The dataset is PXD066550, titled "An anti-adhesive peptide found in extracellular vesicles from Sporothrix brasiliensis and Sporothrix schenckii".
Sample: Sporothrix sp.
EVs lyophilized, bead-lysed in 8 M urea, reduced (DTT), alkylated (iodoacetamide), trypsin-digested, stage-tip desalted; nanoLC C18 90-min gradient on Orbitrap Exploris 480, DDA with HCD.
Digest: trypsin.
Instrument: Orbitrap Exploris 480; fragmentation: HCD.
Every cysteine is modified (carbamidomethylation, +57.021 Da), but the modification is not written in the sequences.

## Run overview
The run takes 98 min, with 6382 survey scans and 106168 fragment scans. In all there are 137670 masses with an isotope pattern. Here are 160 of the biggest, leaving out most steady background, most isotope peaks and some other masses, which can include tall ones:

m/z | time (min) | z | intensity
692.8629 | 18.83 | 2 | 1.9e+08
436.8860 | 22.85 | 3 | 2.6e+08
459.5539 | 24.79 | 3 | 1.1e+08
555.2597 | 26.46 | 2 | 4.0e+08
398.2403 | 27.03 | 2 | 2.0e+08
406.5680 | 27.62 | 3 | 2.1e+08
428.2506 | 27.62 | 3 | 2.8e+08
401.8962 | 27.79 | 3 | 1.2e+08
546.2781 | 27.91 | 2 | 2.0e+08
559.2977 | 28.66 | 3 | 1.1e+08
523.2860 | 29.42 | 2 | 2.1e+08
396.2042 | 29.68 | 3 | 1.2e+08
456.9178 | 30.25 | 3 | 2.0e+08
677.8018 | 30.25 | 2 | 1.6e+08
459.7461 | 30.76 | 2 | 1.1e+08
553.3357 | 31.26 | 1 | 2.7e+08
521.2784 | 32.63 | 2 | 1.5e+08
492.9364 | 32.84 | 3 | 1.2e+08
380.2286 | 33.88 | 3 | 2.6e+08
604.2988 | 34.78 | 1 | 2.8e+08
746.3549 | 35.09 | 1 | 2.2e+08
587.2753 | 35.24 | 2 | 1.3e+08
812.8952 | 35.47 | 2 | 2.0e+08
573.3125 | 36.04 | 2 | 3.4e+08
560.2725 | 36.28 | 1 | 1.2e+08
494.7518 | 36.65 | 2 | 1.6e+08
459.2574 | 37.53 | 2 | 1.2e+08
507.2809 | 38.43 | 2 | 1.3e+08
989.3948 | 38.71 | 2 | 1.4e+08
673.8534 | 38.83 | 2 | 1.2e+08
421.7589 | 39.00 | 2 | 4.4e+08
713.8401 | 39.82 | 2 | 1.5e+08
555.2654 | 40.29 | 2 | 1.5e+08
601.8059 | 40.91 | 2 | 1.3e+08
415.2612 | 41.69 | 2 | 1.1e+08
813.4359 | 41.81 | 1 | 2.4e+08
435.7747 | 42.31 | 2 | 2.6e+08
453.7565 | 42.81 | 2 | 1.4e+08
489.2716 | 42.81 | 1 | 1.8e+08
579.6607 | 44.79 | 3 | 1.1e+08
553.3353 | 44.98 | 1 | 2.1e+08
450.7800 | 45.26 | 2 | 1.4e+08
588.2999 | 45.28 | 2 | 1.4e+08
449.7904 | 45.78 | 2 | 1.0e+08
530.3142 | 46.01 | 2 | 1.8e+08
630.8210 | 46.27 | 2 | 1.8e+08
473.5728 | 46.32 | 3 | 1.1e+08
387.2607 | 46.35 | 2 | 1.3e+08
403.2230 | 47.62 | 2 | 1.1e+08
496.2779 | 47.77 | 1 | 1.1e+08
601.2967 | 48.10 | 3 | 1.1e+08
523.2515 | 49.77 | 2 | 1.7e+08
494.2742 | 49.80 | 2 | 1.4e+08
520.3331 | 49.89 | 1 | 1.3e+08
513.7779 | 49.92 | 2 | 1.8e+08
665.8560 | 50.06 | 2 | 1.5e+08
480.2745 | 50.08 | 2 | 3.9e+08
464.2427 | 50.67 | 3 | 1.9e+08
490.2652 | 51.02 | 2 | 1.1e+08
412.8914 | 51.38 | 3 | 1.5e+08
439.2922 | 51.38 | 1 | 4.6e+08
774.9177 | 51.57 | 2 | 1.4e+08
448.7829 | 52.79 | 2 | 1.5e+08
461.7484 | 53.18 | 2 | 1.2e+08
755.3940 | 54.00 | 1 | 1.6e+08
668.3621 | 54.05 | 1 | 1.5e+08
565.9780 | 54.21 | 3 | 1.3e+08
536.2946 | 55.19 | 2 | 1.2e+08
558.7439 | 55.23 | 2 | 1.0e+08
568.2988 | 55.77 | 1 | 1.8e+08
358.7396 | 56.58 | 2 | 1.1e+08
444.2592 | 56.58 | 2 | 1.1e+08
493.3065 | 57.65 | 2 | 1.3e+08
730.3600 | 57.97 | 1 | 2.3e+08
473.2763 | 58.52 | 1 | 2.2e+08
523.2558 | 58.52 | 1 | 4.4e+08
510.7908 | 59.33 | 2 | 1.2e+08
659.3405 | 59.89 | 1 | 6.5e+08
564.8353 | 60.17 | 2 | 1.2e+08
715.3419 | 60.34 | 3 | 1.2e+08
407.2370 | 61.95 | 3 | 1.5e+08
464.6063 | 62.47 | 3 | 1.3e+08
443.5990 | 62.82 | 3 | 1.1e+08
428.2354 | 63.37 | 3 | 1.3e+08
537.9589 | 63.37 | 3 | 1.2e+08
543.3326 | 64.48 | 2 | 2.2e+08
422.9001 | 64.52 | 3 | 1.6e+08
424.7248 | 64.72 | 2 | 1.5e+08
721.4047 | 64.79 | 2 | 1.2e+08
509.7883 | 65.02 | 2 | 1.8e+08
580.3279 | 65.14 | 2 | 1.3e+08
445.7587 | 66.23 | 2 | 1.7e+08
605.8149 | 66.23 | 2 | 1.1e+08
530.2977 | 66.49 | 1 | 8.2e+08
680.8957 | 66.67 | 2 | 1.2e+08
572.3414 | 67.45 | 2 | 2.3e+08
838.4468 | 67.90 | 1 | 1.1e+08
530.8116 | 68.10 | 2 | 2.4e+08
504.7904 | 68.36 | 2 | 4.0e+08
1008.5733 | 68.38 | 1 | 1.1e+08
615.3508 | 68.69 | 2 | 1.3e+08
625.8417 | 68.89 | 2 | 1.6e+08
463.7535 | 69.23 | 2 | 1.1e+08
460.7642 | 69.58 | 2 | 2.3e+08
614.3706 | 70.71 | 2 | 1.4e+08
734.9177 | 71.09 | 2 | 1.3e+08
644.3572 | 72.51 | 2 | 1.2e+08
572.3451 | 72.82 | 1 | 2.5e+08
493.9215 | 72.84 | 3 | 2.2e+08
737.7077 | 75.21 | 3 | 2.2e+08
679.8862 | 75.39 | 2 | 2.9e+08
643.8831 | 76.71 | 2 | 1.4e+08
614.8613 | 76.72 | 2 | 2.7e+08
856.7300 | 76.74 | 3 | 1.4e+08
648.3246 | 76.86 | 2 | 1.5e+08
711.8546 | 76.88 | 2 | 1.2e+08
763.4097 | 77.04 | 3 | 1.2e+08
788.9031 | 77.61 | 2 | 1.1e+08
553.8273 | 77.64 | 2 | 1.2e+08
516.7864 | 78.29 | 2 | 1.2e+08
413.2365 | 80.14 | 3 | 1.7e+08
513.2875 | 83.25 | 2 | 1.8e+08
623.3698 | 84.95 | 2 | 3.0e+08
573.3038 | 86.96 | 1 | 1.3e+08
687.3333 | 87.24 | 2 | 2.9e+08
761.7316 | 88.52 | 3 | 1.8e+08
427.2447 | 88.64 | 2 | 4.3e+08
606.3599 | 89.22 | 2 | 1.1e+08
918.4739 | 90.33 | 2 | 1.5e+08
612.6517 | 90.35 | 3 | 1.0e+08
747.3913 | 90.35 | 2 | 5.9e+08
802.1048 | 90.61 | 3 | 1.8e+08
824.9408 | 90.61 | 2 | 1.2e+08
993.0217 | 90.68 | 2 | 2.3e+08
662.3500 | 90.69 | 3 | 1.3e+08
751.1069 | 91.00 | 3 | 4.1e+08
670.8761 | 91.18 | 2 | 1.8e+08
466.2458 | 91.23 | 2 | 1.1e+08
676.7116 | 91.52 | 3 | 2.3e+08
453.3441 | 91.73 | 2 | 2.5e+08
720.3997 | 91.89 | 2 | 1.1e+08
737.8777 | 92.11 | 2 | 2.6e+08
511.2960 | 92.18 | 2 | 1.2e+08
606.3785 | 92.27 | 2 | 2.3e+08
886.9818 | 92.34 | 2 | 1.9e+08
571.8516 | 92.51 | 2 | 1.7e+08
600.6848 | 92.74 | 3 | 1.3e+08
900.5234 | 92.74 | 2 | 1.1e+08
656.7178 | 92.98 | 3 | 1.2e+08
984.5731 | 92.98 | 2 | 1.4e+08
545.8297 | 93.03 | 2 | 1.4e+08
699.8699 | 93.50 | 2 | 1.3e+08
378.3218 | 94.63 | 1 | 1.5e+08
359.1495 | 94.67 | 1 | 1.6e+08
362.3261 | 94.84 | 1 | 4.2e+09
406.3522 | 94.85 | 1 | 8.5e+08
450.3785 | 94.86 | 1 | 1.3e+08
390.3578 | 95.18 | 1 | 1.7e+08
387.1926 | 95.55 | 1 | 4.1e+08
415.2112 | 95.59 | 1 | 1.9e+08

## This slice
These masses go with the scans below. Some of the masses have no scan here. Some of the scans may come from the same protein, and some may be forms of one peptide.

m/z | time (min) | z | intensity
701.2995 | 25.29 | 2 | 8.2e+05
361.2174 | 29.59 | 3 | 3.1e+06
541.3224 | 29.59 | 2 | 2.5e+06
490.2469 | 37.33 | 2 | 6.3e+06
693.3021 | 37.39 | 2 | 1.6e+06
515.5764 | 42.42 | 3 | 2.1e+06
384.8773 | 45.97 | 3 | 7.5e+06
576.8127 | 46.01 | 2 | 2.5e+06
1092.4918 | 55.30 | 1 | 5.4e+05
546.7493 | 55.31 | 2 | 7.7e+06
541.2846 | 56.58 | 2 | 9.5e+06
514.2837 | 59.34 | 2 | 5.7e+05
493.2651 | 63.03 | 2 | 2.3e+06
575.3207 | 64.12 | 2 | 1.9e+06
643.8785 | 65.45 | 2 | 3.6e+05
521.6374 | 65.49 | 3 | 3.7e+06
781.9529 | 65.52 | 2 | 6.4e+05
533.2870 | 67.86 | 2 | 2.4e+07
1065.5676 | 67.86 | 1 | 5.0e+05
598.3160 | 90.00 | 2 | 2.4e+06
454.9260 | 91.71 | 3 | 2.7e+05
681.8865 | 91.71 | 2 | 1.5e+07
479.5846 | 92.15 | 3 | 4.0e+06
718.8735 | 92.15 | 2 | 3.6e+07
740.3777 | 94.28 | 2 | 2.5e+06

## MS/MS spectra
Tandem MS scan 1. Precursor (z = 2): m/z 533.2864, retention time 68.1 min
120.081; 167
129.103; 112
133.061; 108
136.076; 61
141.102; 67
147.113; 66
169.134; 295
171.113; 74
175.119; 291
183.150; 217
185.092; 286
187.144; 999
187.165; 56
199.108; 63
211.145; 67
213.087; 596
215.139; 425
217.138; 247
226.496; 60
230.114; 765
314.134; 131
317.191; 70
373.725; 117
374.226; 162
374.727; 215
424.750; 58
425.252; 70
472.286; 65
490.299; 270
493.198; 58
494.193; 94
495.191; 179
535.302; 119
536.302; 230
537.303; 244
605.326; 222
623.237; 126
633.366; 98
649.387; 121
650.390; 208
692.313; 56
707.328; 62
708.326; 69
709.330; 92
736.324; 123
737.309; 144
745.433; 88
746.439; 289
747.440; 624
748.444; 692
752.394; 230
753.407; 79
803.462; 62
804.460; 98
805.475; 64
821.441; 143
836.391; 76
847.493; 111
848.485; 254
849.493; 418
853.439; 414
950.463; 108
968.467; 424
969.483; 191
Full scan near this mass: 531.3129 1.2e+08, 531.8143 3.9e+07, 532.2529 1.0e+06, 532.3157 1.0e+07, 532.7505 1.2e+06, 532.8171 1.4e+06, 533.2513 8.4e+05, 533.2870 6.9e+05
First choice: IMTSPFELK
Confidence: 90%
Marked peaks: imm. F at 120.081 | y1-H2O at 129.103 | y1 at 147.113 | a2 at 217.138 | y4 at 536.302 | y5 at 633.366 | y7 at 821.441

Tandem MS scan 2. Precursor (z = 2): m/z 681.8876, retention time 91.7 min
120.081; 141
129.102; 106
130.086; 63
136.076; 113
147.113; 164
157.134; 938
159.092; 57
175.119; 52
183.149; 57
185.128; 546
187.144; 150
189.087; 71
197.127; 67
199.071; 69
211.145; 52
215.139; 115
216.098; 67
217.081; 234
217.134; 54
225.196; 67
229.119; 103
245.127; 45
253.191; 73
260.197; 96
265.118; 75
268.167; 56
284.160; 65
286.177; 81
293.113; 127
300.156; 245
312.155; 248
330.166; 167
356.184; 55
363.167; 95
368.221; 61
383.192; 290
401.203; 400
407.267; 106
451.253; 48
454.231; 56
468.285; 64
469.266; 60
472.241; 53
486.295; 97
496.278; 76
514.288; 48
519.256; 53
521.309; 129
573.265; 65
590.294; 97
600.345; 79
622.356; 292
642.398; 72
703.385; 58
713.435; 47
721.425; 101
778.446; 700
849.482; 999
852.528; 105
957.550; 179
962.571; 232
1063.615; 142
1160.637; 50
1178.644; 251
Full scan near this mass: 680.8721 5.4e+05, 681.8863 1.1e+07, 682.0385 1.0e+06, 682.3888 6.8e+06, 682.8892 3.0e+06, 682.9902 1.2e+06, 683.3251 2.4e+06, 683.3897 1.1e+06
First choice: ALDTLAGVTNFLK
Confidence: 99%
Marked peaks: imm. F at 120.081 | y1-H2O at 129.102 | y1-NH3 at 130.086 | y1 at 147.113 | a2 at 157.134 | b2 at 185.128 | internal TL-CO at 187.144 | internal DT-CO at 189.087 | internal TL-H2O at 197.127 | internal DT-H2O at 199.071 | internal TL at 215.139 | internal TN at 216.098 | internal DT at 217.081 | internal LD at 229.119 | y2 at 260.197 | internal TLA-H2O at 268.167 | internal TLA at 286.177 | b3 at 300.156 | internal LDT-H2O at 312.155 | internal LDT at 330.166 | internal TNF at 363.167 | b4-H2O at 383.192 | b4 at 401.203 | y3 at 407.267 | a5 at 486.295 | b5-H2O at 496.278 | b5 at 514.288 | y4 at 521.309 | y5 at 622.356 | y6 at 721.425 | y7 at 778.446 | y8 at 849.482 | y9 at 962.571 | y10 at 1063.615 | y11-H2O at 1160.637 | y11 at 1178.644

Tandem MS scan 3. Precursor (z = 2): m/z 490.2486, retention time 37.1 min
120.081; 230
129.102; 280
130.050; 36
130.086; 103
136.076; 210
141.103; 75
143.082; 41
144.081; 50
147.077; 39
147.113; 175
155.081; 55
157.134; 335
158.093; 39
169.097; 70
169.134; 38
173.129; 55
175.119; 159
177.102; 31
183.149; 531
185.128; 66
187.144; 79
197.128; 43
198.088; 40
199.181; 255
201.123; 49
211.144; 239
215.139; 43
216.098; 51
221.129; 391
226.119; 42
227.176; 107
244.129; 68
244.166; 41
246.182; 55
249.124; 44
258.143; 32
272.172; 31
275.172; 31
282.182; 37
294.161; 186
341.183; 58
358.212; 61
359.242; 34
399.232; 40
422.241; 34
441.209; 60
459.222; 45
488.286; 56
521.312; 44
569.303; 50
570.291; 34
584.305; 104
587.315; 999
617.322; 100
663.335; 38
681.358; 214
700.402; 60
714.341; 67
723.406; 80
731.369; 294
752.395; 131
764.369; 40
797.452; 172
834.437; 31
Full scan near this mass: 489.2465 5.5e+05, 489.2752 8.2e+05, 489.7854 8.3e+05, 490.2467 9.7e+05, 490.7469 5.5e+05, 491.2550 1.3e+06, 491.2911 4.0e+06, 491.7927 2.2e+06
First choice: TFNEEALR
Confidence: 99%
Marked peaks: imm. F at 120.081 | y1-NH3 at 158.093 | y1 at 175.119 | a2 at 221.129 | b2 at 249.124 | y3 at 359.242 | y4 at 488.286 | y5 at 617.322 | y6-NH3 at 714.341 | y6 at 731.369

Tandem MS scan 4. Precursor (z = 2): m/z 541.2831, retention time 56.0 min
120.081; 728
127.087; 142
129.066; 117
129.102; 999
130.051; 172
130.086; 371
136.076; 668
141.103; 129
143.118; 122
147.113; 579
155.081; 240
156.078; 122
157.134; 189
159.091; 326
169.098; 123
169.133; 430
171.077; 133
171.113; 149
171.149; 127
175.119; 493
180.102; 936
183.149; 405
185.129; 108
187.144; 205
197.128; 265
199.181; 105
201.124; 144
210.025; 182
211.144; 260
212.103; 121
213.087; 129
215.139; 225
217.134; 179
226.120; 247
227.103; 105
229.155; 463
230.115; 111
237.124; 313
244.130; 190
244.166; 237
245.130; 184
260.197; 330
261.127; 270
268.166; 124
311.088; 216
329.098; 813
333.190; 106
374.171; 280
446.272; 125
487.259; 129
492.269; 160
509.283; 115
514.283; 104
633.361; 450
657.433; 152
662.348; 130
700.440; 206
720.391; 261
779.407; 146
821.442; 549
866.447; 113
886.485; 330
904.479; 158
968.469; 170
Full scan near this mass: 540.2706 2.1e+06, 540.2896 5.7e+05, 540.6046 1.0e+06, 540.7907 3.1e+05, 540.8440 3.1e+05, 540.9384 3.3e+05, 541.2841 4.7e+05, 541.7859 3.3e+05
Relative to scan 1, the neutral mass is about 15.99 Da heavier. Recurring here: scan 1's y1, y5 and y7.
First choice: IM[Oxidation]TSPFELK
Confidence: 99%
Marked peaks: imm. F at 120.081 | y1-H2O at 129.102 | y1-NH3 at 130.086 | y1 at 147.113 | b2-CH4SO at 197.128 | y2 at 260.197 | b2 at 261.127 | internal PFE at 374.171 | internal PFEL at 487.259 | precursor-CH4SO^2 at 509.283 | y5 at 633.361 | y6 at 720.391 | y7 at 821.442 | y8-CH4SO at 904.479 | y8 at 968.469

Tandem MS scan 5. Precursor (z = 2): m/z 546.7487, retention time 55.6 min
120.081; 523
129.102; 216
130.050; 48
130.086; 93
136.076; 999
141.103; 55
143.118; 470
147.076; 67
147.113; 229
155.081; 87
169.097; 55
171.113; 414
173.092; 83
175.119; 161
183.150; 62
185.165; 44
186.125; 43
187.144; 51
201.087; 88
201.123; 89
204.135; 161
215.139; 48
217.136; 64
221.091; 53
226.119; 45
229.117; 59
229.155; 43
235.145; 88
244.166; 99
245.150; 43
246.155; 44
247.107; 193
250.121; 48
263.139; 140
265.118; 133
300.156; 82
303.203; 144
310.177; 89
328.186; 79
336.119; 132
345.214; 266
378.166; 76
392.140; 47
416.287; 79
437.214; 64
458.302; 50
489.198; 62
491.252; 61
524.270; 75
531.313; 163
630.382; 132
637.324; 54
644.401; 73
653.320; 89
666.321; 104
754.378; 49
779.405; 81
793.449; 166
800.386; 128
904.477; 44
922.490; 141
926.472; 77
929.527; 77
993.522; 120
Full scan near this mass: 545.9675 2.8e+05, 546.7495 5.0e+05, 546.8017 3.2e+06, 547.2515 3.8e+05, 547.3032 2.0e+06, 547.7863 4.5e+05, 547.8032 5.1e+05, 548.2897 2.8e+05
First choice: EYFEDVYK
Confidence: 99%
Marked peaks: imm. F at 120.081 | y1-H2O at 129.102 | y1-NH3 at 130.086 | imm. Y at 136.076 | y1 at 147.113 | a2 at 265.118 | y2 at 310.177 | internal DVY at 378.166 | y4 at 524.270 | y5 at 653.320 | y6 at 800.386

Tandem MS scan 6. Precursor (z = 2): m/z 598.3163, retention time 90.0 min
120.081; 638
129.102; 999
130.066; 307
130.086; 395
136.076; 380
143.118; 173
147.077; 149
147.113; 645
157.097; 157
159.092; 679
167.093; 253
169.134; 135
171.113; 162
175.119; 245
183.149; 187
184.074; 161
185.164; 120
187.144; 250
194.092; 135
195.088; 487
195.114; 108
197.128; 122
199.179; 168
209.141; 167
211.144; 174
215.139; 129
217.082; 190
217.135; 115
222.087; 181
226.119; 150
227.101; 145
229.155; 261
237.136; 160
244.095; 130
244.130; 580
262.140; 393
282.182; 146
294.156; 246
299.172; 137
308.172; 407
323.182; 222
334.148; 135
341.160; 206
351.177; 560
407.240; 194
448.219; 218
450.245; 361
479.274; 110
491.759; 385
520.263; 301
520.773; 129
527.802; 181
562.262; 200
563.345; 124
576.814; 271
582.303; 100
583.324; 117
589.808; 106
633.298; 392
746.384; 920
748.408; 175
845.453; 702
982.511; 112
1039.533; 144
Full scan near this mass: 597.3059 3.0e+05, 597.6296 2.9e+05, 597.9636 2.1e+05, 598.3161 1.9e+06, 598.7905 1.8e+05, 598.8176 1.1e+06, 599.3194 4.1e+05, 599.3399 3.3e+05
First choice: [Carbamyl]-IGHVLANWDK
Confidence: 90%
Marked peaks: a1 at 129.102 | y1-NH3 at 130.086 | y1 at 147.113 | b1 at 157.097 | imm. W at 159.092 | internal GH-CO at 167.093 | internal GH at 195.088 | internal HV-CO at 209.141 | internal HV at 237.136 | y2-H2O at 244.130 | y2 at 262.140 | internal GHV at 294.156 | internal LAN at 299.172 | a3 at 323.182 | b3 at 351.177 | internal GHVL at 407.240 | y3 at 448.219 | b4 at 450.245 | y8^2 at 491.759 | y9^2 at 520.263 | y4 at 562.262 | precursor-NH3^2 at 589.808 | y5 at 633.298 | y6 at 746.384 | b7 at 748.408 | y7 at 845.453 | y8 at 982.511 | y9 at 1039.533

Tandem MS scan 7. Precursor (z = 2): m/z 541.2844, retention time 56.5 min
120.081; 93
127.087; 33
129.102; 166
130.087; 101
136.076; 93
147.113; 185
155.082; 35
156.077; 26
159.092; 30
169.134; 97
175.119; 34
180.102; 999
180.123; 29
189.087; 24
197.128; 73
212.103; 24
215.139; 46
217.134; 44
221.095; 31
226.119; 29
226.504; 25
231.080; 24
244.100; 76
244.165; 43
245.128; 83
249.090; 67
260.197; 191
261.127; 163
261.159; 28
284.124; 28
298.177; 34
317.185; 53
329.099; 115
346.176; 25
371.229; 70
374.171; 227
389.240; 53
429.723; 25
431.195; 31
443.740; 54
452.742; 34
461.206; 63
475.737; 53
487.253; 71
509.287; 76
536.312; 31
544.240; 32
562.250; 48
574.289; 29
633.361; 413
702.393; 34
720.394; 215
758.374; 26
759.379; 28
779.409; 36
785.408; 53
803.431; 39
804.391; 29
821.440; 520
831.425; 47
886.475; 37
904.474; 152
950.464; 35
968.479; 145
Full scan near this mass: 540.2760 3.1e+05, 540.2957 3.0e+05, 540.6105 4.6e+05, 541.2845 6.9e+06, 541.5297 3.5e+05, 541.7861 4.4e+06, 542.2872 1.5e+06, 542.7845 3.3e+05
Same precursor as scan 4. Recurring here: that scan's b2, y1, y2, y5, y6, y7 and y8.
First choice: IM[Oxidation]TSPFELK
Confidence: 99%
Marked peaks: imm. F at 120.081 | y1-H2O at 129.102 | y1-NH3 at 130.087 | y1 at 147.113 | internal TS at 189.087 | b2-CH4SO at 197.128 | internal PF-CO at 217.134 | internal M[Oxidation]T-CO at 221.095 | internal M[Oxidation]T-H2O at 231.080 | internal PF at 245.128 | internal M[Oxidation]T at 249.090 | y2 at 260.197 | b2 at 261.127 | b3-CH4SO at 298.177 | y5^2 at 317.185 | y3-H2O at 371.229 | internal PFE at 374.171 | y3 at 389.240 | b4-H2O at 431.195 | internal SPFE at 461.206 | y8-H2O^2 at 475.737 | internal PFEL at 487.253 | precursor-CH4SO^2 at 509.287 | y4 at 536.312 | y5 at 633.361 | y6 at 720.394 | b7-CH4SO at 758.374 | y7-H2O at 803.431 | y7 at 821.440 | y8-CH4SO at 904.474 | y8-H2O at 950.464 | y8 at 968.479

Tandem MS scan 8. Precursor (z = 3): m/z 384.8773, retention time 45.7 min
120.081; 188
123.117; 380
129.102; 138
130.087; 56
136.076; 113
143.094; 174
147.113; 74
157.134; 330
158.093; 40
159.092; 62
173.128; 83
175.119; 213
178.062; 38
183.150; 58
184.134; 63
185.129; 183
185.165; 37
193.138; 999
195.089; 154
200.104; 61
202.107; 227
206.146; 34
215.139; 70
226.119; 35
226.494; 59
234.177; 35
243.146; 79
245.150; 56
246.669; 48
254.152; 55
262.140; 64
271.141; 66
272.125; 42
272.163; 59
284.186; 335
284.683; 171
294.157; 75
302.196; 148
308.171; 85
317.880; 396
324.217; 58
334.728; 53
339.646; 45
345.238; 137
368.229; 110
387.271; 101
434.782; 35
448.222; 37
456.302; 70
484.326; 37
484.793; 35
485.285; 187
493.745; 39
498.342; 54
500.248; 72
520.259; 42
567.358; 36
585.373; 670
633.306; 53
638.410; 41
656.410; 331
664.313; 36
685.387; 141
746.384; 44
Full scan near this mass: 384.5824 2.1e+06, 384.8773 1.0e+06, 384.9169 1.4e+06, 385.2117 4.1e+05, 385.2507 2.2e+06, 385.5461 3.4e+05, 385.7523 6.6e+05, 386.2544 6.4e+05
Against scan 6, this peptide measures about 43.01 Da lighter. Shared peaks include that scan's y1, y2, y3, y5 and y6. Shifted by that mass: scan 6's b3 to 308.171.
First choice: IGHVLANWDK
Confidence: 90%
Marked peaks: y1-H2O at 129.102 | y1-NH3 at 130.087 | y1 at 147.113 | imm. W at 159.092 | y2 at 262.140 | b3 at 308.171 | y3 at 448.222 | y5 at 633.306 | y6 at 746.384

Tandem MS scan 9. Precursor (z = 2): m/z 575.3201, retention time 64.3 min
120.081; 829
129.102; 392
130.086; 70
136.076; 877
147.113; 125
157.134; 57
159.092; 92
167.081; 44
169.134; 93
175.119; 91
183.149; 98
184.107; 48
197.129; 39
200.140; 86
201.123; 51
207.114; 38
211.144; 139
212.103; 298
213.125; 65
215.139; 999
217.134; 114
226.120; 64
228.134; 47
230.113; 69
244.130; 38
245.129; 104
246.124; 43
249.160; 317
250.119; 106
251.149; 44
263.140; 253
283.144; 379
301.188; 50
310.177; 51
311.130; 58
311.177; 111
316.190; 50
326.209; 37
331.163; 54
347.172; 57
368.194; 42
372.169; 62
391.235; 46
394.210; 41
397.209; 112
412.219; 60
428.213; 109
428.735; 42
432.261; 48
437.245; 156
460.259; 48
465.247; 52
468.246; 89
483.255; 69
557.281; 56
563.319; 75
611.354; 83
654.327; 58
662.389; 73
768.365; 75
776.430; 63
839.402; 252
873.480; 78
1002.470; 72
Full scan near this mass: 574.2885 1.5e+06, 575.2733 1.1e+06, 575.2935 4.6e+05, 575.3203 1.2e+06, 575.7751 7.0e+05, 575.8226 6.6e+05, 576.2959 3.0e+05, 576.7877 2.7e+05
First choice: YIPNVTAKPF
Confidence: 90%
Marked peaks: imm. F at 120.081 | imm. Y at 136.076 | y2-H2O at 245.129 | a2 at 249.160 | y2 at 263.140 | internal TAK at 301.188 | y3 at 391.235 | internal PNVT at 412.219 | y8-NH3^2 at 428.735 | y8^2 at 437.245 | internal PNVTA at 483.255 | y5 at 563.319 | internal PNVTAK at 611.354 | y6 at 662.389 | y7 at 776.430 | y8 at 873.480

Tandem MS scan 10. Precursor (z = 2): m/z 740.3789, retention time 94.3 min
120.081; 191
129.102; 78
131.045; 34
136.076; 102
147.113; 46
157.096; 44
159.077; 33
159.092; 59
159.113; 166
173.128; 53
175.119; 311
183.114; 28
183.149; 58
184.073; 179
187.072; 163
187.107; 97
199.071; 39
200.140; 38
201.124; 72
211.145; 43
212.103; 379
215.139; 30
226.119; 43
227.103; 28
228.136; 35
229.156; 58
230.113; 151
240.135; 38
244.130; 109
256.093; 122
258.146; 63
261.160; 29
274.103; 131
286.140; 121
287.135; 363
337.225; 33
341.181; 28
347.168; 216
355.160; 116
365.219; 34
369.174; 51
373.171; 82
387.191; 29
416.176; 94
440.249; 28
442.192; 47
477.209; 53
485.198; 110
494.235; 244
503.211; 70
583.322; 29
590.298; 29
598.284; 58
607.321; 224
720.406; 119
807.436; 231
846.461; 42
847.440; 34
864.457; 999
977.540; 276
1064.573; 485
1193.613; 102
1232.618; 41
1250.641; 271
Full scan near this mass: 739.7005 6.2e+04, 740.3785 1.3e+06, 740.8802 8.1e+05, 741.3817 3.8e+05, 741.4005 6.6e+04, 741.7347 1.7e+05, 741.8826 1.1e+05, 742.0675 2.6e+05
First choice: [Carbamyl]-SVGESLGSILFGDR
Confidence: 90%
Marked peaks: imm. F at 120.081 | internal VG-CO at 129.102 | b1 at 131.045 | internal VG at 157.096 | internal GE-CO at 159.077 | internal SL-CO at 173.128 | y1 at 175.119 | internal SL-H2O at 183.114 | internal GE at 187.072 | internal SL at 201.124 | b2-H2O at 212.103 | b2 at 230.113 | internal SLG-H2O at 240.135 | internal GES-H2O at 256.093 | internal SLG at 258.146 | internal LF at 261.160 | internal GES at 274.103 | internal VGE at 286.140 | b3 at 287.135 | y3 at 347.168 | internal VGES at 373.171 | b4 at 416.176 | y4-NH3 at 477.209 | b5-H2O at 485.198 | y4 at 494.235 | b5 at 503.211 | y5-NH3 at 590.298 | b6-H2O at 598.284 | y5 at 607.321 | y6 at 720.406 | y7 at 807.436 | y8 at 864.457 | y9 at 977.540 | y10 at 1064.573 | y11 at 1193.613 | y12-H2O at 1232.618 | y12 at 1250.641

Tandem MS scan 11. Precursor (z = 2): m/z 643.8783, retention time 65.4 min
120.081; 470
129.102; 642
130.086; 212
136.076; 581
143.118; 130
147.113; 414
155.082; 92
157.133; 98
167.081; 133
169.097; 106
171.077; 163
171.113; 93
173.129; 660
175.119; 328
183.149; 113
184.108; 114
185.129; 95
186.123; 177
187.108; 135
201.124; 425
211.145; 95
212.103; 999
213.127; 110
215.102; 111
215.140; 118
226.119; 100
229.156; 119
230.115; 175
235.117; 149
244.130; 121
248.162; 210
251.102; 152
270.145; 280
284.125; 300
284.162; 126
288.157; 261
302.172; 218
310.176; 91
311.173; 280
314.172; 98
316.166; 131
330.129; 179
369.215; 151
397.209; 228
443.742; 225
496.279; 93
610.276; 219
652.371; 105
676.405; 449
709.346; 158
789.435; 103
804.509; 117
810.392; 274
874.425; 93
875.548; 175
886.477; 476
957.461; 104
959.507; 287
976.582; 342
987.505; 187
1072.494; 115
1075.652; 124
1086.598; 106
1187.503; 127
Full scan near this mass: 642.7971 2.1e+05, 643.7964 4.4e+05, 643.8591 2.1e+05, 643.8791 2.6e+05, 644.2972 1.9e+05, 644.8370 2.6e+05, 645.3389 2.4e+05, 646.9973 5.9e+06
First choice: PNVTAKPFALTK
Confidence: 99%
Marked peaks: imm. F at 120.081 | y1-H2O at 129.102 | y1-NH3 at 130.086 | y1 at 147.113 | a2 at 184.108 | b2 at 212.103 | y2 at 248.162 | b3 at 311.173 | internal PFA at 316.166 | y6 at 676.405 | y7 at 804.509 | y8 at 875.548 | y9 at 976.582 | y10 at 1075.652

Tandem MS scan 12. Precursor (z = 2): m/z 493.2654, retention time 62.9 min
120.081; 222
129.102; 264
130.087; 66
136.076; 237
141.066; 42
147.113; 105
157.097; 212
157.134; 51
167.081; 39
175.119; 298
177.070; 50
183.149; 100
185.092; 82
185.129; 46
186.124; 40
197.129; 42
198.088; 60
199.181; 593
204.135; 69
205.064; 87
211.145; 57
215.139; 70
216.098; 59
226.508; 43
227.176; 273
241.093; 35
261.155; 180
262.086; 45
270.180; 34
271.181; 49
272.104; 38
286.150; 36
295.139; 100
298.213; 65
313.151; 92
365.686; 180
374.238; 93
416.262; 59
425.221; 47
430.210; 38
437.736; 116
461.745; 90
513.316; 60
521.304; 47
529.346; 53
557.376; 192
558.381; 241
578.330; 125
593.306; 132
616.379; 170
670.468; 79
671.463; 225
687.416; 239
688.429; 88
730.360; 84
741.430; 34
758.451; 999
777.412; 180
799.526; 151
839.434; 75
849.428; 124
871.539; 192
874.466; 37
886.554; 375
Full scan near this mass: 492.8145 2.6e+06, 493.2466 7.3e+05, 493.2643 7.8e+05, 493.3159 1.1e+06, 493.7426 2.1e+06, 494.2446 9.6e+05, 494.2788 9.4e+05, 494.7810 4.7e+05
First choice: [Carbamyl]-LVHGDVFR
Confidence: 45%
Marked peaks: imm. F at 120.081 | a1 at 129.102 | b1 at 157.097 | y1 at 175.119 | y6^2 at 365.686 | y5 at 593.306 | y6 at 730.360

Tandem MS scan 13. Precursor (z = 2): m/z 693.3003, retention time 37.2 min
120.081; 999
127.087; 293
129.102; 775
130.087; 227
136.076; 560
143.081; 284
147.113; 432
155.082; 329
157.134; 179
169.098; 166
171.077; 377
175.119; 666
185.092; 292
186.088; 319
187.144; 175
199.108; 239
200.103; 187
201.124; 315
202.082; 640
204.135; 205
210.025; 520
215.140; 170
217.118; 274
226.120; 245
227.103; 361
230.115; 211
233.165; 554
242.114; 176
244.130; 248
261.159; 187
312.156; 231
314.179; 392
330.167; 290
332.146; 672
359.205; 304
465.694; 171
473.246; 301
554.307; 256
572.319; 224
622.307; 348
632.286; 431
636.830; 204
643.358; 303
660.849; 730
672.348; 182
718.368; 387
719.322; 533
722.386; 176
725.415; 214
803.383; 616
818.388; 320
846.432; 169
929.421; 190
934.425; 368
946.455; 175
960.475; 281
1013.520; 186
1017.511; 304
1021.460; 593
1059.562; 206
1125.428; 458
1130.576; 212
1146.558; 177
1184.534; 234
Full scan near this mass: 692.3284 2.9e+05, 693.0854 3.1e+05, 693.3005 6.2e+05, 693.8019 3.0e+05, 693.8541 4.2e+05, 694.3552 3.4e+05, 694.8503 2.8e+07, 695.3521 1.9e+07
First choice: SNYSMCAVNPSR
Confidence: 99%
Marked peaks: imm. Y at 136.076 | y1 at 175.119 | b2 at 202.082 | y3 at 359.205 | y4 at 473.246 | y5-H2O at 554.307 | y5 at 572.319 | y6 at 643.358 | y7 at 803.383 | y8 at 934.425 | y9 at 1021.460 | y10 at 1184.534

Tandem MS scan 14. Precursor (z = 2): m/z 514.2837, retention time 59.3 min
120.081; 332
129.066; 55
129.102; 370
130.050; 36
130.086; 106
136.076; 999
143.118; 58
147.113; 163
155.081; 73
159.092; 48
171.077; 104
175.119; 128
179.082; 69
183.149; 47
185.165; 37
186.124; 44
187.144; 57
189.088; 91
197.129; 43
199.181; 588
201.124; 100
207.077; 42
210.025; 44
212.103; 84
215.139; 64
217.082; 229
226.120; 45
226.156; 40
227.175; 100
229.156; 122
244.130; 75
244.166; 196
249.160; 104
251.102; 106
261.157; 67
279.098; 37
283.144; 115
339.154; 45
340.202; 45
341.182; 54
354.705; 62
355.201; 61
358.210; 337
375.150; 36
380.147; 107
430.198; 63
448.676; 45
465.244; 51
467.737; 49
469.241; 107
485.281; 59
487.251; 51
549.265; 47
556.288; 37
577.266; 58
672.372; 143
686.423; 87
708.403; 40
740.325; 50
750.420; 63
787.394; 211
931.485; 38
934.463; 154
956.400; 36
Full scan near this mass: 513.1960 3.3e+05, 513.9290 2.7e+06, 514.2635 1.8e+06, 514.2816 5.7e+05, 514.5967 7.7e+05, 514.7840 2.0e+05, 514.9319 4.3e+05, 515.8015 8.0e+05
First choice: [Carbamyl]-YLHVVEPK
Confidence: 70%
Marked peaks: y1-H2O at 129.102 | y1-NH3 at 130.086 | imm. Y at 136.076 | y1 at 147.113 | a1 at 179.082 | b1 at 207.077 | y2-H2O at 226.156 | y2 at 244.166 | y6^2 at 354.705 | y3-H2O at 355.201 | internal HVVE at 465.244 | b4 at 556.288 | y6 at 708.403

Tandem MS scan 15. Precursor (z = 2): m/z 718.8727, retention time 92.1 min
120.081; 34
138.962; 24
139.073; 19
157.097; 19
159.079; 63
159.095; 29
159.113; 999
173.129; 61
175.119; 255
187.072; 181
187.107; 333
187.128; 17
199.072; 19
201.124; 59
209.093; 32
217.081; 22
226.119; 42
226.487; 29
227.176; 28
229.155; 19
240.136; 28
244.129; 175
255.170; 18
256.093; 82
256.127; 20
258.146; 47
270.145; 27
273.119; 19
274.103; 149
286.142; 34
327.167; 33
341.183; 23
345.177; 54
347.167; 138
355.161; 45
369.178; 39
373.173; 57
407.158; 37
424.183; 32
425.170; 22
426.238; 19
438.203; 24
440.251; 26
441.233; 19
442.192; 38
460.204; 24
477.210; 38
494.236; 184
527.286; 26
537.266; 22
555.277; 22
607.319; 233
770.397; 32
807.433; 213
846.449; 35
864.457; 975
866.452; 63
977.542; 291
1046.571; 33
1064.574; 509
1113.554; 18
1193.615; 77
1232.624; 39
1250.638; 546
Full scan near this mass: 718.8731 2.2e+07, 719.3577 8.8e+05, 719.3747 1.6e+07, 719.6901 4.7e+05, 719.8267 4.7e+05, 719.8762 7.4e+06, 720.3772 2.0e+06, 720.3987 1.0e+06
Relative to scan 10, the neutral mass is about 43.01 Da lighter. Shared peaks include that scan's y4, y5, y7, y8, y9, y10, y11 and y12. Shifted by that mass: scan 10's b2 to 187.107, b3 to 244.129, b4 to 373.173, b5 to 460.204.
First choice: SVGESLGSILFGDR
Confidence: 99%
Marked peaks: imm. F at 120.081 | internal VG at 157.097 | a2 at 159.113 | internal SL-CO at 173.129 | y1 at 175.119 | internal GE at 187.072 | b2 at 187.107 | internal ES-H2O at 199.072 | internal SL at 201.124 | internal ES at 217.081 | b3-H2O at 226.119 | internal IL at 227.176 | internal SLG-H2O at 240.136 | b3 at 244.129 | internal GES-H2O at 256.093 | internal SLG at 258.146 | y2-NH3 at 273.119 | internal GES at 274.103 | internal VGE at 286.142 | a4 at 345.177 | y3 at 347.167 | b4-H2O at 355.161 | b4 at 373.173 | b5-H2O at 442.192 | b5 at 460.204 | y4-NH3 at 477.210 | y4 at 494.236 | b6-H2O at 555.277 | y5 at 607.319 | y7 at 807.433 | y8-H2O at 846.449 | y8 at 864.457 | y9 at 977.542 | y10-H2O at 1046.571 | y10 at 1064.574 | y11 at 1193.615 | y12-H2O at 1232.624 | y12 at 1250.638

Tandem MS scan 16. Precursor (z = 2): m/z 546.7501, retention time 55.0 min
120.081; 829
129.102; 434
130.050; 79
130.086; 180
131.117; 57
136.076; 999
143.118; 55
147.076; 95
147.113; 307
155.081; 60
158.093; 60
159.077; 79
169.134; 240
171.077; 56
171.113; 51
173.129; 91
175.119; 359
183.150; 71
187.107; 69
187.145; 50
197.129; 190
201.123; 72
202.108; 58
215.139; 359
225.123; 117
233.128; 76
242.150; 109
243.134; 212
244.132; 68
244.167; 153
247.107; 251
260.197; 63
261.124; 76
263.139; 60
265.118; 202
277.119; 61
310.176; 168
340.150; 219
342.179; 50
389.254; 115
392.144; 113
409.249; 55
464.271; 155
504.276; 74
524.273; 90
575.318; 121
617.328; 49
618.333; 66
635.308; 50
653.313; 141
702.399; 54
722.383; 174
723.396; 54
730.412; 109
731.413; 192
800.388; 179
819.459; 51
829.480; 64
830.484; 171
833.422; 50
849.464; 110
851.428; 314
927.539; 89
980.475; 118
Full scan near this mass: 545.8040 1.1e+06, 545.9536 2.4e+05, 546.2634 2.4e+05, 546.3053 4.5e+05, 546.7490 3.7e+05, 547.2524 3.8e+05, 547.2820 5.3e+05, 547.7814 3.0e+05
The same precursor as scan 5. Recurring here: scan 5's y1, y2, y4, y5 and y6.
First choice: EYFEDVYK
Confidence: 99%
Marked peaks: imm. F at 120.081 | y1-H2O at 129.102 | y1-NH3 at 130.086 | imm. Y at 136.076 | y1 at 147.113 | a2 at 265.118 | y2 at 310.176 | internal FED at 392.144 | y3 at 409.249 | y4 at 524.273 | y5-H2O at 635.308 | y5 at 653.313 | y6 at 800.388

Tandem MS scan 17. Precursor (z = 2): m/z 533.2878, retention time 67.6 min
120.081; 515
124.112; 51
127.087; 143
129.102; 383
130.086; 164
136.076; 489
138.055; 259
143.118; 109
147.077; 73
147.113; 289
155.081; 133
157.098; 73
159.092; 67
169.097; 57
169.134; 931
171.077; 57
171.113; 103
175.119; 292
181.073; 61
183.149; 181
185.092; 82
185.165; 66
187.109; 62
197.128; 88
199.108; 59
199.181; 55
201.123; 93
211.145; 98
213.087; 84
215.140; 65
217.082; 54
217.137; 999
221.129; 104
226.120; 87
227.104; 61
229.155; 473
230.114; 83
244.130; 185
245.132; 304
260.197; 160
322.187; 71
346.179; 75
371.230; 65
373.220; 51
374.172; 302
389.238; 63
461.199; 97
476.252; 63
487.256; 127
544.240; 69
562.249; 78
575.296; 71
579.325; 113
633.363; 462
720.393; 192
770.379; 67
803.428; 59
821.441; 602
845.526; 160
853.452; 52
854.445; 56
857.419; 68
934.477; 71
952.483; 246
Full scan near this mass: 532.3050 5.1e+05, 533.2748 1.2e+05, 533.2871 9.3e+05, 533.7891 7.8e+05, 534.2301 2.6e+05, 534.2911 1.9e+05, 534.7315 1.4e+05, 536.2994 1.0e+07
Same precursor as scan 1. The peaks in common include scan 1's y1, y5 and y7.
First choice: IMTSPFELK
Confidence: 99%
Marked peaks: imm. F at 120.081 | y1-H2O at 129.102 | y1-NH3 at 130.086 | y1 at 147.113 | a2 at 217.137 | b2 at 245.132 | y2 at 260.197 | b3 at 346.179 | y3-H2O at 371.230 | internal PFE at 374.172 | y3 at 389.238 | internal PFEL at 487.256 | y5 at 633.363 | y6 at 720.393 | y7-H2O at 803.428 | y7 at 821.441 | y8-H2O at 934.477 | y8 at 952.483

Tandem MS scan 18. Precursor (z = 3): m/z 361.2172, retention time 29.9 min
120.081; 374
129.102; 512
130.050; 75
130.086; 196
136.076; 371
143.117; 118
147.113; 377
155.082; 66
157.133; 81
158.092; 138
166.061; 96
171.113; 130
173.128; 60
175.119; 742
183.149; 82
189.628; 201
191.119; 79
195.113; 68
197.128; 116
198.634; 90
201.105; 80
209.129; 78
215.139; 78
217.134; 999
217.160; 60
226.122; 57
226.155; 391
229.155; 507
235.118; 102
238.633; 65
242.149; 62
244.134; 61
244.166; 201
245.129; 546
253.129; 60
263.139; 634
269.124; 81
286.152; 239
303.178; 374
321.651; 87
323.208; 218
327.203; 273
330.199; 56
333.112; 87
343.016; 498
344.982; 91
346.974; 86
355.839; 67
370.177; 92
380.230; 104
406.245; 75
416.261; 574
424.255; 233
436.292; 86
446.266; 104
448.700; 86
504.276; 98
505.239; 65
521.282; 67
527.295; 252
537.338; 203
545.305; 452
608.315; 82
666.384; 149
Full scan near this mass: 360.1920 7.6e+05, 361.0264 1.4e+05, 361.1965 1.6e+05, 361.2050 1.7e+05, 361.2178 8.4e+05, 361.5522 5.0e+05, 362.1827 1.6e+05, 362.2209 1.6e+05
First choice: KPTPLELQR
Confidence: 99%
Marked peaks: y1-NH3 at 158.092 | y1 at 175.119 | b2-NH3 at 209.129 | b2 at 226.155 | y2-NH3 at 286.152 | y2 at 303.178 | b3 at 327.203 | b4-H2O at 406.245 | y3 at 416.261 | b4 at 424.255 | y4-H2O at 527.295 | b5 at 537.338 | y4 at 545.305 | b6 at 666.384

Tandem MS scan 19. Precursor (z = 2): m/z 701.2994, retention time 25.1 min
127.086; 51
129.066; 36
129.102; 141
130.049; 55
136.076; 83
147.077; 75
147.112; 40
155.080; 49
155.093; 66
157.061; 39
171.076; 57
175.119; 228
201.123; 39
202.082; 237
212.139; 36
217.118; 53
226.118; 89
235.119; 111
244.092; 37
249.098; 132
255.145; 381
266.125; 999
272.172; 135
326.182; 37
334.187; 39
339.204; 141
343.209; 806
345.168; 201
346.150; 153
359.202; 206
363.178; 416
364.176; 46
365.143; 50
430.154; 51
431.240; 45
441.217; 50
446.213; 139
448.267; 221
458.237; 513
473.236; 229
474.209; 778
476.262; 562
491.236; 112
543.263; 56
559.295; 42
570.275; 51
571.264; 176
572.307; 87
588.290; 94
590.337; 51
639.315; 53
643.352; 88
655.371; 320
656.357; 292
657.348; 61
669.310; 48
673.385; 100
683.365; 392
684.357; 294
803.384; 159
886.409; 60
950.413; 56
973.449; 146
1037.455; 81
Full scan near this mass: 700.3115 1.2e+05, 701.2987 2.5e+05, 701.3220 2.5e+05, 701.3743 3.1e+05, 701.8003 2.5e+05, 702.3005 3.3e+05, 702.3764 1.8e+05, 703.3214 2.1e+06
Relative to scan 13, this peptide measures about 16.00 Da heavier. Recurring here: scan 13's b2, y1, y3, y5, y6 and y7. Shifted by that mass: that scan's y8 to 950.413, y9 to 1037.455.
First choice: SNYSM[Oxidation]CAVNPSR
Confidence: 90%
Marked peaks: imm. Y at 136.076 | y1 at 175.119 | b2 at 202.082 | y3 at 359.202 | b3 at 365.143 | y5 at 572.307 | y6 at 643.352 | y7 at 803.384 | y8 at 950.413 | y9-CH4SO at 973.449 | y9 at 1037.455

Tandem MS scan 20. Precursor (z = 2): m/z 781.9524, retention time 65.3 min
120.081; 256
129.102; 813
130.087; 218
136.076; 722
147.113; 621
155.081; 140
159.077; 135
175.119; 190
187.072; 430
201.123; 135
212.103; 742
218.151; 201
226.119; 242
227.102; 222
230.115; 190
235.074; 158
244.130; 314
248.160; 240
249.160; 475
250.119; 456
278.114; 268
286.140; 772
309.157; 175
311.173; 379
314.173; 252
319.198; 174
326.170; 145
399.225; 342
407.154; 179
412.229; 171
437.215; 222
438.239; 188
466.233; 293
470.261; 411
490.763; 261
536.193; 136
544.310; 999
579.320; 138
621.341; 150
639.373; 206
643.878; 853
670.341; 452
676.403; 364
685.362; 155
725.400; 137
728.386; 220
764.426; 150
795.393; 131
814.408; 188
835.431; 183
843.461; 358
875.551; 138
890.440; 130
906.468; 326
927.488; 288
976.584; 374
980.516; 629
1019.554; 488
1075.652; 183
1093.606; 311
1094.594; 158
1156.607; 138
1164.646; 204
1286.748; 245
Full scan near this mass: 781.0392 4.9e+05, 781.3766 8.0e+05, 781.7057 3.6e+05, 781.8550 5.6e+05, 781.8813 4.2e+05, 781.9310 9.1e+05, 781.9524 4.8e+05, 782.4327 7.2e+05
Compared with scan 11, this peptide measures about 276.15 Da heavier. The peaks in common include scan 11's y1, y2, y6, y9 and y10.
First choice: YIPNVTAKPFALTK
Confidence: 98%
Marked peaks: imm. F at 120.081 | y1-H2O at 129.102 | y1-NH3 at 130.087 | imm. Y at 136.076 | y1 at 147.113 | y2 at 248.160 | a2 at 249.160 | internal PNV at 311.173 | y12^2 at 643.878 | y6 at 676.403 | y9 at 976.584 | y10 at 1075.652 | y12 at 1286.748

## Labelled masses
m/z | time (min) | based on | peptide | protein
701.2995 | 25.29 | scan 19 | SNYSM[Oxidation]CAVNPSR | Beta subunit of fatty acid synthetase (A0ABP0B1J6)
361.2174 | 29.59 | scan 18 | KPTPLELQR | Beta subunit of fatty acid synthetase (A0ABP0B1J6)
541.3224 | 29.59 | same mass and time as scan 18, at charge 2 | KPTPLELQR | Beta subunit of fatty acid synthetase (A0ABP0B1J6)
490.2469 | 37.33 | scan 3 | TFNEEALR | Beta subunit of fatty acid synthetase (A0ABP0B1J6)
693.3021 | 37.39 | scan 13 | SNYSMCAVNPSR | Beta subunit of fatty acid synthetase (A0ABP0B1J6)
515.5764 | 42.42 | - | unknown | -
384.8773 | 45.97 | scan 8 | IGHVLANWDK | Beta subunit of fatty acid synthetase (A0ABP0B1J6)
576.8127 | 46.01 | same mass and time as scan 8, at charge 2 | IGHVLANWDK | Beta subunit of fatty acid synthetase (A0ABP0B1J6)
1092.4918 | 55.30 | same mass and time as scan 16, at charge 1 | EYFEDVYK | Beta subunit of fatty acid synthetase (A0ABP0B1J6)
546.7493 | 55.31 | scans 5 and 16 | EYFEDVYK | Beta subunit of fatty acid synthetase (A0ABP0B1J6)
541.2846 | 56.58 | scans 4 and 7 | IM[Oxidation]TSPFELK | TMN2
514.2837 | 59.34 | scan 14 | [Carbamyl]-YLHVVEPK (uncertain) | TMN2, if the peptide is right
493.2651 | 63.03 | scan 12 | [Carbamyl]-LVHGDVFR (only a guess) | TMN2, if the peptide is right
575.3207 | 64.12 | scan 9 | YIPNVTAKPF | Beta subunit of fatty acid synthetase (A0ABP0B1J6)
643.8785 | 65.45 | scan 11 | PNVTAKPFALTK | Beta subunit of fatty acid synthetase (A0ABP0B1J6)
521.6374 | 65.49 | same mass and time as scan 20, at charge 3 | YIPNVTAKPFALTK | Beta subunit of fatty acid synthetase (A0ABP0B1J6)
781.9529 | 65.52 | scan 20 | YIPNVTAKPFALTK | Beta subunit of fatty acid synthetase (A0ABP0B1J6)
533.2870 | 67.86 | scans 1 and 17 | IMTSPFELK | TMN2
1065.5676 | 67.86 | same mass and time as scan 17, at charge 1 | IMTSPFELK | TMN2
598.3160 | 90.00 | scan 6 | [Carbamyl]-IGHVLANWDK | Beta subunit of fatty acid synthetase (A0ABP0B1J6)
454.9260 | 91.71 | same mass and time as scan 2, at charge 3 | ALDTLAGVTNFLK | Beta subunit of fatty acid synthetase (A0ABP0B1J6)
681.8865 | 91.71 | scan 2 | ALDTLAGVTNFLK | Beta subunit of fatty acid synthetase (A0ABP0B1J6)
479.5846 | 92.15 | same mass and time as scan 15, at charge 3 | SVGESLGSILFGDR | TMN2
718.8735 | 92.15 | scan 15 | SVGESLGSILFGDR | TMN2
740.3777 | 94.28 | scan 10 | [Carbamyl]-SVGESLGSILFGDR | TMN2

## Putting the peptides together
- Scans 1, 4, 7, 10, 15 and 17: 2 peptides of Transmembrane 9 superfamily member (TMN2, A0ABP0CZJ2, Sporothrix eucalyptigena). These scans cover residues 87-109 of its 649 residues. Scans 12 and 14 may belong here too.
- Scans 2, 3, 5, 6, 8, 9, 11, 13, 16, 18, 19 and 20: 9 peptides of Beta subunit of fatty acid synthetase (FAS1_2, A0ABP0B1J6, Sporothrix eucalyptigena). These scans cover residues 1880-1891, 1895-1902, 1936-1948, 1984-1992, 2040-2061 and 2068-2077 of its 2109 residues.